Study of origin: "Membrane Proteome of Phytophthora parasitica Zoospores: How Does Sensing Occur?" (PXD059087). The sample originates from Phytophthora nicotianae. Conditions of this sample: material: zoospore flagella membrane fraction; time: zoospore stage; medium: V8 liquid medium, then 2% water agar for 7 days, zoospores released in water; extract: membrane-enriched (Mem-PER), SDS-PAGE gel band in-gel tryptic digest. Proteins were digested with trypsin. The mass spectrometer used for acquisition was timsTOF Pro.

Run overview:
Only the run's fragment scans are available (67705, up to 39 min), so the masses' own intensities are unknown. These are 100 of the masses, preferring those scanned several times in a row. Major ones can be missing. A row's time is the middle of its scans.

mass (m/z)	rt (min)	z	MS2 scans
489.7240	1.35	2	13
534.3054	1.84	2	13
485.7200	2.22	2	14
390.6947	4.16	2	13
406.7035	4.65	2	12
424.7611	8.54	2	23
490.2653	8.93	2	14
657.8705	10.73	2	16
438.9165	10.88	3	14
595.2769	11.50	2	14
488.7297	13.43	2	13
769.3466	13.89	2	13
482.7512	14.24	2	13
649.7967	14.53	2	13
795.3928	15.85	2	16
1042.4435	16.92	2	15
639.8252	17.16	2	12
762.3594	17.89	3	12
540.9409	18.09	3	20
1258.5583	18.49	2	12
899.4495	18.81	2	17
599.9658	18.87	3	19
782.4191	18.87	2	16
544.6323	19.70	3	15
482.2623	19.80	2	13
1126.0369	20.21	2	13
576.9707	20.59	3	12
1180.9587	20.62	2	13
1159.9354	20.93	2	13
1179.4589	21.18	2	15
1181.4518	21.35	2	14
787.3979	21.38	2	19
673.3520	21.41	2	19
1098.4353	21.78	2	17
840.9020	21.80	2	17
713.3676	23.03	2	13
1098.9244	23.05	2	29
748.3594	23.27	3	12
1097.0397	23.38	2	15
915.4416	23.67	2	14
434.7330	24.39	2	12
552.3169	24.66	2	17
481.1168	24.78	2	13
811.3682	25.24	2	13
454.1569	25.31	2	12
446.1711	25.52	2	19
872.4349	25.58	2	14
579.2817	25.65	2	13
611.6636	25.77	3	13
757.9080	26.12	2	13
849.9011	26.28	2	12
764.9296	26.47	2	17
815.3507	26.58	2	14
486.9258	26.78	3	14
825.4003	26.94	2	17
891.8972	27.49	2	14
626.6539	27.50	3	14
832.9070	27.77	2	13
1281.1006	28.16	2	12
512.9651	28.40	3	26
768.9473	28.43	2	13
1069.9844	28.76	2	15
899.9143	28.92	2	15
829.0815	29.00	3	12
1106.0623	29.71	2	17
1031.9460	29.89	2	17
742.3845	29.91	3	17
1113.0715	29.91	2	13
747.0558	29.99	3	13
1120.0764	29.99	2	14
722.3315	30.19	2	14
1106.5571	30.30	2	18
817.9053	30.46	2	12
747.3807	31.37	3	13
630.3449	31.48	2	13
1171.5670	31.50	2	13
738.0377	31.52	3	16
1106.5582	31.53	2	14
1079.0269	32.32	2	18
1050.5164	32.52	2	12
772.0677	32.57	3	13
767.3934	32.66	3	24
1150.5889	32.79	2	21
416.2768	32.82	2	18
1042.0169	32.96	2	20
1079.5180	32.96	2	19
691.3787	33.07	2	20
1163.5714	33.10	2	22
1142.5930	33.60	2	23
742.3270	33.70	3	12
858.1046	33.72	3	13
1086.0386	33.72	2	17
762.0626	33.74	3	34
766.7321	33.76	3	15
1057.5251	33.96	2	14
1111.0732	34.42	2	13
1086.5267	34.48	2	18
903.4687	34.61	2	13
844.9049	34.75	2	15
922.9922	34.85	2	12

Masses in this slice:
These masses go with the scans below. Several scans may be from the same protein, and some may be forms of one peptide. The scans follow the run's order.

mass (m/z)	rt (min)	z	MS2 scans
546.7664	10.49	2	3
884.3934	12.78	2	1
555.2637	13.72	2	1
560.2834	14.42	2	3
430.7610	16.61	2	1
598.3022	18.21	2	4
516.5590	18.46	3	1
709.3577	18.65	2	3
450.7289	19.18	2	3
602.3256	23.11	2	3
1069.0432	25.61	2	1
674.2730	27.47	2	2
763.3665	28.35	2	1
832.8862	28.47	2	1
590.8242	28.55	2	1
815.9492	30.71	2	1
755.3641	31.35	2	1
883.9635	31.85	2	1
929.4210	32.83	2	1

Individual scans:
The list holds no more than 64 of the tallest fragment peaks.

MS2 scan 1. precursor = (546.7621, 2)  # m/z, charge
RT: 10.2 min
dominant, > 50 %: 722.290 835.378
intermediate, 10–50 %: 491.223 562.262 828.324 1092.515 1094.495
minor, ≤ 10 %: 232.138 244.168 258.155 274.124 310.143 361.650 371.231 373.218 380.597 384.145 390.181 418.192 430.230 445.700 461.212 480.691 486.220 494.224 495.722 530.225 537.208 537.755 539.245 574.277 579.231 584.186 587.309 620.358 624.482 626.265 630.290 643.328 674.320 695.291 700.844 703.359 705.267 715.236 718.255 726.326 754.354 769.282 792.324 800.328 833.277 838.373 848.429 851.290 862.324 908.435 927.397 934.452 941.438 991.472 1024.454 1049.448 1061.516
Peak annotations:
ion	m/z
y5	491.22
y6	562.26
y7	722.29
y7++	361.65
y8	835.38
y8++	418.19
y9	934.45
y10	991.47
b4	371.23
y7-NH3	705.27
precursor-H2O++	537.76
precursor	1092.52
int. LC[Carbamidomethyl]	274.12
Putative IDs:
1) TGVLC[Carbamidomethyl]AGSDGR | 0.99
From: Gamma-glutamyltransferase (L914_03796, W2NXF0)

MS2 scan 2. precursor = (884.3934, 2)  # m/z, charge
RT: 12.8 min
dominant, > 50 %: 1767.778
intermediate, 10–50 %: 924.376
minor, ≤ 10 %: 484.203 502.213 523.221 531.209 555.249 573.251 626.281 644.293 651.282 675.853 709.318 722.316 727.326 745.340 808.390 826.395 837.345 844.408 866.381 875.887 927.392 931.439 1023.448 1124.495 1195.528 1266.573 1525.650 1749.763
Peak annotations:
ion	m/z
y4	523.22
y5	651.28
y6	722.32
y7	837.35
y8	924.38
y9	1023.45
y10	1124.50
y11	1195.53
y12	1266.57
y15	1525.65
b5	502.21
b6	573.25
b7	644.29
b8	745.34
b9	844.41
b10	931.44
b5-H2O	484.20
b6-H2O	555.25
b7-H2O	626.28
b8-H2O	727.33
b9-H2O	826.40
precursor-NH3++	875.89
precursor	1767.78
Putative IDs:
1) EIGSDAATVSDAQSC[Carbamidomethyl]EK | 0.99
From: AMP-dependent synthetase/ligase domain-containing protein (L916_01274, W2JRZ7)

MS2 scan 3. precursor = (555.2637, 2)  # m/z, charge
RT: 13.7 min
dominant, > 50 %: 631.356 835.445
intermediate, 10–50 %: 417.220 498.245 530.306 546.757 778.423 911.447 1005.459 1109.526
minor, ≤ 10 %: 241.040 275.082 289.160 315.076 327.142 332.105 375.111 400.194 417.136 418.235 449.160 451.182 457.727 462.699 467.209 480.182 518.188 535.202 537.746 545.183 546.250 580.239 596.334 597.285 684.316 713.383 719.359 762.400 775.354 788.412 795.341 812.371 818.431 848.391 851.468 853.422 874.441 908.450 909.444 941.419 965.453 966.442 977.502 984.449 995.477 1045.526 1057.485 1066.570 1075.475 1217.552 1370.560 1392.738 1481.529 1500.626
Peak annotations:
ion	m/z
y2	289.16
y3	417.22
y4	530.31
y5	631.36
y6	778.42
y7	835.45
y8	995.48
y8++	498.25
b2	275.08
b3	332.11
y3-NH3	400.19
b3-NH3	315.08
precursor-NH3++	546.76
precursor	1109.53
Putative IDs:
1) NC[Carbamidomethyl]GFTLQNR | 0.99
From: Gamma-glutamyltransferase (L914_03796, W2NXF0)

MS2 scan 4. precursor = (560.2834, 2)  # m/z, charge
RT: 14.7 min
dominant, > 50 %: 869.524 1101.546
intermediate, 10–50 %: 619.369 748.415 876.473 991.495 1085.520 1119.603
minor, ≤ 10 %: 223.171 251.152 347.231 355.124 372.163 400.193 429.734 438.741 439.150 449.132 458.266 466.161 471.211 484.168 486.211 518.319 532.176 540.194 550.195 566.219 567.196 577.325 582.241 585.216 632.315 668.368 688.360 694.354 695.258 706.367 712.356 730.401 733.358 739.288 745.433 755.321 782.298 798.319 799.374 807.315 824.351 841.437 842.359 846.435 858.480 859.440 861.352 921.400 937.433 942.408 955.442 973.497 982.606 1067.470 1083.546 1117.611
Peak annotations: nothing assigned
Putative IDs: no reliable match

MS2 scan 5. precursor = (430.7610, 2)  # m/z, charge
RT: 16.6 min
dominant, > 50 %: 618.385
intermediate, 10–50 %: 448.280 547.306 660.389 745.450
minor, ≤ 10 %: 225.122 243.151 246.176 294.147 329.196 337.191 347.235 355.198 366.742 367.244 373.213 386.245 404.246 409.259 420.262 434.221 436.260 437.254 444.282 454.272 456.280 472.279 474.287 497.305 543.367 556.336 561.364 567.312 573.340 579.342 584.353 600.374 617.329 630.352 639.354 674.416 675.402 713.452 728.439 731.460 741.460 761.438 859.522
Peak annotations:
ion	m/z
y3	347.24
y4	448.28
y5	561.36
y6	618.39
y6-H2O	600.37
y7-H2O	713.45
b2-H2O	225.12
int. GITT	373.21
Putative IDs:
1) ELGITTVK | 0.99
From: Glucokinase (AM587_10011888, A0A0W8CXC8)

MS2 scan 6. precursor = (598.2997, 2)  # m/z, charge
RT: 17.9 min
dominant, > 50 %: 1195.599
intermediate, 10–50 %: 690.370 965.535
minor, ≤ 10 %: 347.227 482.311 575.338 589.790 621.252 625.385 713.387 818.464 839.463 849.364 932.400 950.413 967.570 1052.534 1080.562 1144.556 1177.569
Peak annotations:
ion	m/z
y3	347.23
y5	575.34
y6	690.37
y7	818.46
y8	965.54
y9	1080.56
b5	621.25
b7	849.36
b8	950.41
b8-H2O	932.40
precursor-NH3++	589.79
Putative IDs:
1) DDFKDLDTVK | 0.99
From: Ubiquitin-conjugating enzyme (AM587_10012787, W2JNA2)

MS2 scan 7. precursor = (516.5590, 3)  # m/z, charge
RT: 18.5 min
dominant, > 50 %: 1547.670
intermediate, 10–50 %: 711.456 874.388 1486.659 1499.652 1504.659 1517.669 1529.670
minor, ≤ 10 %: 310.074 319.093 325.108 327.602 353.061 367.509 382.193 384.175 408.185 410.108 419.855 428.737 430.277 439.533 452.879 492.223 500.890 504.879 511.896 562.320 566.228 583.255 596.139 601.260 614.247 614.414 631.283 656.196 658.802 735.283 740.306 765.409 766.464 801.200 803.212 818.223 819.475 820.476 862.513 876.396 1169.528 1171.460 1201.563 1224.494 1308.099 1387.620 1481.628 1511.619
Peak annotations: nothing assigned
Putative IDs: unidentified

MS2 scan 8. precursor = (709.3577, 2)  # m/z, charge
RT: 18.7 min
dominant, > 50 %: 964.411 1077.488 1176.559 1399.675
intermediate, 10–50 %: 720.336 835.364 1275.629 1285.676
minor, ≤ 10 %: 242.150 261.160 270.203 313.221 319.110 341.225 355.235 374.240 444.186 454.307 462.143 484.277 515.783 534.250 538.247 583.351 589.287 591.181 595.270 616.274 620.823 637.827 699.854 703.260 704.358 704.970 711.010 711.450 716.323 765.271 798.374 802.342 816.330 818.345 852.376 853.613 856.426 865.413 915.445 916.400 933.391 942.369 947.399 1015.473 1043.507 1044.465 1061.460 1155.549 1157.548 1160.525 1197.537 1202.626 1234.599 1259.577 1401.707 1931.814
Peak annotations:
ion	m/z
y2	261.16
y3	374.24
y6	720.34
y7	835.36
y8	964.41
y9	1077.49
y10	1176.56
y11	1275.63
b3	242.15
b4	341.23
b5	454.31
b6	583.35
b10	1044.47
b11	1157.55
y7-NH3	818.35
Putative IDs:
1) AAVVIEDC[Carbamidomethyl]GEIKN | 0.99
From: Peptidyl-prolyl cis-trans isomerase (AM587_10016752, W2P548)

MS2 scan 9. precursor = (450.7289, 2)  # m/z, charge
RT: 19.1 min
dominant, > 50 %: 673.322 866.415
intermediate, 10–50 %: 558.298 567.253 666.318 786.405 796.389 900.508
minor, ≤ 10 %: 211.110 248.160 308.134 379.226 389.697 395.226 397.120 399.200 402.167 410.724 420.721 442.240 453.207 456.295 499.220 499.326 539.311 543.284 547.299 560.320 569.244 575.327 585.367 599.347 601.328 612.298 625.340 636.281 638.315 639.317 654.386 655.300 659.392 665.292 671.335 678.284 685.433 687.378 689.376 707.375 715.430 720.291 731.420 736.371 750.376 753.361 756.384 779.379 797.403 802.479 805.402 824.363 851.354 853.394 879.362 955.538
Peak annotations:
ion	m/z
y2	248.16
y3	395.23
y4	558.30
y5	673.32
y6	786.41
y5-H2O	655.30
b2-NH3	211.11
Putative IDs:
1) NLDYFTK | 0.90
From: Glucokinase (AM587_10011888, A0A0W8CXC8)

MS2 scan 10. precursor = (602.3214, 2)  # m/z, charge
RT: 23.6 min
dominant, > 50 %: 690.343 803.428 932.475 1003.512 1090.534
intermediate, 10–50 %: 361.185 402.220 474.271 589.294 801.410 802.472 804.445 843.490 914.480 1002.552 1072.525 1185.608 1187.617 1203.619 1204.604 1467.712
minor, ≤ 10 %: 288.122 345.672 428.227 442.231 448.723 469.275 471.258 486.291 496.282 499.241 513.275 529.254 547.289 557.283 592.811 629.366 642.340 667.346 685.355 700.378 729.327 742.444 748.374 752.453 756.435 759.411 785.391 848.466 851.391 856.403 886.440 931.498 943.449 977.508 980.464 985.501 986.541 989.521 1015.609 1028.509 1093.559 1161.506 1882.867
Peak annotations:
ion	m/z
y3	361.19
y4	474.27
y5	589.29
y6	690.34
y6++	345.67
y7	803.43
y7++	402.22
y8	932.48
y9	1003.51
y10	1090.53
y9-H2O	985.50
y10-H2O	1072.53
b5-H2O	496.28
precursor	1203.62
int. SAE	288.12
Putative IDs:
1) LSAEITDLGER | 0.99
From: Uncharacterized protein (L914_11856, W2N438)

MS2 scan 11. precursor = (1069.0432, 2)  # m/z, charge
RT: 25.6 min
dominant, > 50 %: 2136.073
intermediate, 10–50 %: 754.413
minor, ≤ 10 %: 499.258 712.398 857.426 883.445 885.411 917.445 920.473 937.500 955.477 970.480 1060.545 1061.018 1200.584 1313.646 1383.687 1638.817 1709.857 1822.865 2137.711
Peak annotations:
ion	m/z
y7	754.41
y8	883.45
y9	970.48
y11	1200.58
y12	1313.65
y15	1638.82
y16	1709.86
y18++	955.48
b5	499.26
b9	937.50
b13	1383.69
b9-NH3	920.47
Putative IDs:
1) VQAEAPDLIETSEPPQSPTK | 0.90
From: DIX domain-containing protein (L914_09443, W2IYF3)

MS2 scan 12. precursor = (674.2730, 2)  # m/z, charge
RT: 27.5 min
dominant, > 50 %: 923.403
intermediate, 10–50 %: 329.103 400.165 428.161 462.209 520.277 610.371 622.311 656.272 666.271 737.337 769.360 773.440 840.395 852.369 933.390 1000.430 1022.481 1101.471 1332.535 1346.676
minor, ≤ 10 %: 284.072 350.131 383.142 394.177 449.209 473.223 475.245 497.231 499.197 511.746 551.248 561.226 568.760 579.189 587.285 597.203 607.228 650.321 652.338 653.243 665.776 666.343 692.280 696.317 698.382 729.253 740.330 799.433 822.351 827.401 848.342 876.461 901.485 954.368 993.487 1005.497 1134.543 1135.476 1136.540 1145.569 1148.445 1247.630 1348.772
Peak annotations:
ion	m/z
y3	394.18
y5	656.27
y6	769.36
y7	840.40
y8	1000.43
y9	1101.47
y9++	551.25
b5	579.19
b6	692.28
b8	954.37
Putative IDs:
1) DMTC[Carbamidomethyl]AIFDSC[Carbamidomethyl]K | 0.99
From: Niemann-Pick C1 N-terminal domain-containing protein (L914_20096, W2M7Y8)

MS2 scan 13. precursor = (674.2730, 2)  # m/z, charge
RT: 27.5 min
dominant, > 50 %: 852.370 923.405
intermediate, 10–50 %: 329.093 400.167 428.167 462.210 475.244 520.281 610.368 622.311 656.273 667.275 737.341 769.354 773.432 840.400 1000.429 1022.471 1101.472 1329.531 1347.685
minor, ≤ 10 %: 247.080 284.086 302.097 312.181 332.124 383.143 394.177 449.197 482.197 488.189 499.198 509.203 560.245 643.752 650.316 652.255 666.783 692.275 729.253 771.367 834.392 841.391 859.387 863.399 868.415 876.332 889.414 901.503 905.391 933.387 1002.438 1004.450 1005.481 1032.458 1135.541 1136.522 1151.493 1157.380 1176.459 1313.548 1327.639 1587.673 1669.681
Same precursor as scan 12 and at about the same time. Recurring here: that scan's b6, y3, y5, y6, y7, y8 and y9.
Peak annotations:
ion	m/z
y3	394.18
y4	509.20
y5	656.27
y6	769.35
y7	840.40
y8	1000.43
y9	1101.47
b6	692.28
Putative IDs:
1) DMTC[Carbamidomethyl]AIFDSC[Carbamidomethyl]K | 0.90
From: Niemann-Pick C1 N-terminal domain-containing protein (L914_20096, W2M7Y8)

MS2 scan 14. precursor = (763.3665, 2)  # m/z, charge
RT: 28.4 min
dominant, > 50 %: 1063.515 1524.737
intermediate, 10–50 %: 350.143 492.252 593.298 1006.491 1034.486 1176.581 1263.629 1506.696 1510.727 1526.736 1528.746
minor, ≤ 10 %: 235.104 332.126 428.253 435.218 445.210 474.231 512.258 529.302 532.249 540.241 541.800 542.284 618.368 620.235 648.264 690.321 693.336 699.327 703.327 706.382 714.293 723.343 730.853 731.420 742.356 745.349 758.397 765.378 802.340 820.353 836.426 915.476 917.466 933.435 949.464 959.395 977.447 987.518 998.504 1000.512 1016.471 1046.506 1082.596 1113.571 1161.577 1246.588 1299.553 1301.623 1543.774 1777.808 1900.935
Peak annotations:
ion	m/z
y4	492.25
y5	593.30
y6	706.38
y8	949.46
y9	1006.49
y10	1063.52
y11	1176.58
y12	1263.63
b8	820.35
b9	933.44
b10	1034.49
y4-CH4SO	428.25
y4-H2O	474.23
y5-CH4SO	529.30
y12-NH3	1246.59
b3-H2O	332.13
b4-H2O	445.21
b8-H2O	802.34
b10-H2O	1016.47
a2	235.10
Putative IDs:
1) DFSIGGNELTPTM[Oxidation]K | 0.99
From: AMP-dependent synthetase/ligase domain-containing protein (L916_01274, W2JRZ7)

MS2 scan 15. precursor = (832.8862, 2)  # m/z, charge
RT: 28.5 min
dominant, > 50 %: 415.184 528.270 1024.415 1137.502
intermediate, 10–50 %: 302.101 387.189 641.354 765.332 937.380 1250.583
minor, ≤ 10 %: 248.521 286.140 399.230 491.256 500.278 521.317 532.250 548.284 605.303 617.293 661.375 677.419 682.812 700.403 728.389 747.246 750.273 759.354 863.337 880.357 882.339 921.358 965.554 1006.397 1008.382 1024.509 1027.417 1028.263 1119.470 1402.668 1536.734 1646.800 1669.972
Peak annotations:
ion	m/z
y4	491.26
y5	548.28
y6	605.30
y7	765.33
y8	880.36
y9	937.38
y10	1024.42
y11	1137.50
y12	1250.58
b3	302.10
b4	415.18
b5	528.27
b6	641.35
b7	728.39
y8-NH3	863.34
y10-H2O	1006.40
y15-H2O++	759.35
a4	387.19
int. GDL	286.14
Putative IDs:
1) [Acetyl]-SGDLIISGDC[Carbamidomethyl]GGTNTR | 0.99
From: a variant or close relative of Glucokinase (AM587_10011888, A0A0W8CXC8)

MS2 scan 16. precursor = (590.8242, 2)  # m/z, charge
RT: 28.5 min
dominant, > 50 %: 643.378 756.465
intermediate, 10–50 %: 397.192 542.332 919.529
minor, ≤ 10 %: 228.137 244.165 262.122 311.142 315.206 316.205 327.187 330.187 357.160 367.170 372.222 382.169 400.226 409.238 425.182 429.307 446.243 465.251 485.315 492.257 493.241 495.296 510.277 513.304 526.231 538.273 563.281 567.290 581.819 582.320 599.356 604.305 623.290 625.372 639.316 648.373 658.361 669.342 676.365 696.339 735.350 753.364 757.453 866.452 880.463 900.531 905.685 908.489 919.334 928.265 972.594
Peak annotations:
ion	m/z
y2	244.17
y3	315.21
y5	485.32
y6	542.33
y7	643.38
y8	756.47
y9	919.53
b3	262.12
b4	425.18
b5	538.27
b6	639.32
b7	696.34
b8	753.36
b9	866.45
y7-H2O	625.37
b8-H2O	735.35
a4	397.19
a5	510.28
precursor-H2O++	581.82
precursor-NH3++	582.32
int. GGL	228.14
int. FY	311.14
Putative IDs:
1) GGFYITGGLAPK | 0.99
From: Glucokinase (AM587_10011888, A0A0W8CXC8)

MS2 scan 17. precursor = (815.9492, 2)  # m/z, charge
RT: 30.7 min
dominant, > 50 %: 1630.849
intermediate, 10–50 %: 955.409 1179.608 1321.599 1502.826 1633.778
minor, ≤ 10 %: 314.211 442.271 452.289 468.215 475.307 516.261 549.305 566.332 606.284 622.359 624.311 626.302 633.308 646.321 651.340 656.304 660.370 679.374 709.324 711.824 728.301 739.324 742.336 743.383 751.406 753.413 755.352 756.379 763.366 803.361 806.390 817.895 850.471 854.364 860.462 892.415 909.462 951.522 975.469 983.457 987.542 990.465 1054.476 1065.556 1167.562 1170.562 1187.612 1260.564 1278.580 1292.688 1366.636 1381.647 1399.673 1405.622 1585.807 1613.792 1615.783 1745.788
Peak annotations:
ion	m/z
y5	622.36
y6	751.41
y7	850.47
y8	951.52
y9	1065.56
y10	1179.61
y11	1292.69
y13	1502.83
b5	452.29
b6	566.33
b6-NH3	549.31
Putative IDs:
1) AGPILNNTVEFTNIK | 0.99
From: Glucokinase (AM587_10011888, A0A0W8CXC8)

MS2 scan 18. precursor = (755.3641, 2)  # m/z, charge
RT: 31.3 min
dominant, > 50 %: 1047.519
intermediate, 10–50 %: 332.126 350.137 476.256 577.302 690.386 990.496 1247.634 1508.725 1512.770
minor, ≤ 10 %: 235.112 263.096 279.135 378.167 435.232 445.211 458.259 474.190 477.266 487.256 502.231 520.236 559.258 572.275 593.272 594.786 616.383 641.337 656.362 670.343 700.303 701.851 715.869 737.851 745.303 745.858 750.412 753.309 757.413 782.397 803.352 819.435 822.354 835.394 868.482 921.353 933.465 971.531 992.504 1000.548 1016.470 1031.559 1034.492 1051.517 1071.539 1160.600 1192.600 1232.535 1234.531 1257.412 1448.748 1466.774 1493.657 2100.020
Against scan 14, this peptide measures about 16.00 Da lighter. The peaks in common include that scan's b10. Moved by the same mass: that scan's y4 to 476.26, y5 to 577.30, y6 to 690.39, y8 to 933.47, y9 to 990.50.
Peak annotations:
ion	m/z
y4	476.26
y5	577.30
y6	690.39
y7	819.44
y8	933.47
y9	990.50
y10	1047.52
y11	1160.60
y12	1247.63
b3	350.14
b5	520.24
b10	1034.49
b3-H2O	332.13
b4-H2O	445.21
b5-H2O	502.23
b6-H2O	559.26
b10-H2O	1016.47
a2	235.11
Putative IDs:
1) DFSIGGNELTPTMK | 0.99
From: AMP-dependent synthetase/ligase domain-containing protein (L916_01274, W2JRZ7)

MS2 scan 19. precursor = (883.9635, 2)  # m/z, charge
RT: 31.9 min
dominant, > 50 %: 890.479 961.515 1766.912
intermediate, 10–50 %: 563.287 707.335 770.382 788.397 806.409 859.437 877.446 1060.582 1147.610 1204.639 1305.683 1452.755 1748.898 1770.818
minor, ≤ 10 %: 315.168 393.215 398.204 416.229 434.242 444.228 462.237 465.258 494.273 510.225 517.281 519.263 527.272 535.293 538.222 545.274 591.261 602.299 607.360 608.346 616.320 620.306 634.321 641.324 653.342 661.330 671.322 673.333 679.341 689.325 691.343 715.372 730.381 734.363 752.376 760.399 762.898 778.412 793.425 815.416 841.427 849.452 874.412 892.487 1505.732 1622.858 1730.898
Peak annotations:
ion	m/z
y4	494.27
y5	607.36
y7	793.43
y8	890.48
y9	961.52
y10	1060.58
y11	1147.61
y12	1204.64
y13	1305.68
y13++	653.34
y14	1452.76
y16	1622.86
b4	315.17
b5	462.24
b6	563.29
b7	620.31
b8	707.34
b9	806.41
b10	877.45
b5-H2O	444.23
b6-H2O	545.27
b7-H2O	602.30
b8-H2O	689.33
b9-H2O	788.40
b10-H2O	859.44
a5	434.24
a6	535.29
a8	679.34
a9	778.41
a10	849.45
precursor	1766.91
Putative IDs:
1) GSVAFTGSVAPGEITFAR | 0.99
From: Glucokinase (AM587_10011888, A0A0W8CXC8)

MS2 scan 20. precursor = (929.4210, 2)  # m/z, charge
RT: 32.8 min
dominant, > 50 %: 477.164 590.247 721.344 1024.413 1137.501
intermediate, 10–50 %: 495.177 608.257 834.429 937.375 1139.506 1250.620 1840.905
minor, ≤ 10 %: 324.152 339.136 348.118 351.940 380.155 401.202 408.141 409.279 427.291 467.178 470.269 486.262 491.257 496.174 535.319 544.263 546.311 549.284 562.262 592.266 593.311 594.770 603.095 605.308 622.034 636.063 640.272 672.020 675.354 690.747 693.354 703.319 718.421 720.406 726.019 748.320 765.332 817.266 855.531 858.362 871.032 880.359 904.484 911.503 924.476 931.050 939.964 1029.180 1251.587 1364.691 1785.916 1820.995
Peak annotations:
ion	m/z
y4	491.26
y6	605.31
y7	765.33
y8	880.36
y9	937.38
y10	1024.41
y11	1137.50
b3	408.14
b4	495.18
b5	608.26
b6	721.34
b7	834.43
b4-H2O	477.16
b5-H2O	590.25
b6-H2O	703.32
a4	467.18
int. SLII	427.29
Putative IDs:
1) [Acetyl]-SDYSLIISGDC[Carbamidomethyl]GGTNTR | 0.99
From: Glucokinase (AM587_10011888, A0A0W8CXC8)

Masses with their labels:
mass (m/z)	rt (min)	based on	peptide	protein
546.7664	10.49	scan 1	TGVLC[Carbamidomethyl]AGSDGR	Gamma-glutamyltransferase (W2NXF0)
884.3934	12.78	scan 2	EIGSDAATVSDAQSC[Carbamidomethyl]EK	AMP-dependent synthetase/ligase domain-containing protein (W2JRZ7)
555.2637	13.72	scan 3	NC[Carbamidomethyl]GFTLQNR	Gamma-glutamyltransferase (W2NXF0)
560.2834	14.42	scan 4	not assigned	-
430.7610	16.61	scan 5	ELGITTVK	Glucokinase (A0A0W8CXC8)
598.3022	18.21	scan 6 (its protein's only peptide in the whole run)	DDFKDLDTVK	Ubiquitin-conjugating enzyme (W2JNA2) (rests on one peptide)
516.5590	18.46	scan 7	not assigned	-
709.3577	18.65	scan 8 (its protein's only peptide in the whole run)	AAVVIEDC[Carbamidomethyl]GEIKN	Peptidyl-prolyl cis-trans isomerase (W2P548) (rests on one peptide)
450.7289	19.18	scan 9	NLDYFTK	Glucokinase (A0A0W8CXC8)
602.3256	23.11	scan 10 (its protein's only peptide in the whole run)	LSAEITDLGER	Uncharacterized protein (W2N438) (rests on one peptide)
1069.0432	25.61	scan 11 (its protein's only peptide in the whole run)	VQAEAPDLIETSEPPQSPTK	DIX domain-containing protein (W2IYF3) (rests on one peptide)
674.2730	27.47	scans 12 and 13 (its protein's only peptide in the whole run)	DMTC[Carbamidomethyl]AIFDSC[Carbamidomethyl]K	Niemann-Pick C1 N-terminal domain-containing protein (W2M7Y8) (rests on one peptide)
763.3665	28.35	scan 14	DFSIGGNELTPTM[Oxidation]K	AMP-dependent synthetase/ligase domain-containing protein (W2JRZ7)
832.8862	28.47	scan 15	[Acetyl]-SGDLIISGDC[Carbamidomethyl]GGTNTR	a variant or close relative of Glucokinase (A0A0W8CXC8)
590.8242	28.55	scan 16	GGFYITGGLAPK	Glucokinase (A0A0W8CXC8)
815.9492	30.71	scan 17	AGPILNNTVEFTNIK	Glucokinase (A0A0W8CXC8)
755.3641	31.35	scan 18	DFSIGGNELTPTMK	AMP-dependent synthetase/ligase domain-containing protein (W2JRZ7)
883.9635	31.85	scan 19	GSVAFTGSVAPGEITFAR	Glucokinase (A0A0W8CXC8)
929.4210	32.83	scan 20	[Acetyl]-SDYSLIISGDC[Carbamidomethyl]GGTNTR	Glucokinase (A0A0W8CXC8)

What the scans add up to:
- Scans 1 and 3: 2 peptides of Gamma-glutamyltransferase (L914_03796, W2NXF0). These scans cover residues 404-412 and 555-565 of its 573 residues.
- Scans 2, 14 and 18: 2 peptides of AMP-dependent synthetase/ligase domain-containing protein (L916_01274, W2JRZ7). These scans cover residues 567-583 and 615-628 of its 648 residues.
- Scans 5, 9, 15, 16, 17, 19 and 20: 7 peptides of Glucokinase (AM587_10011888, A0A0W8CXC8) or of its close relatives.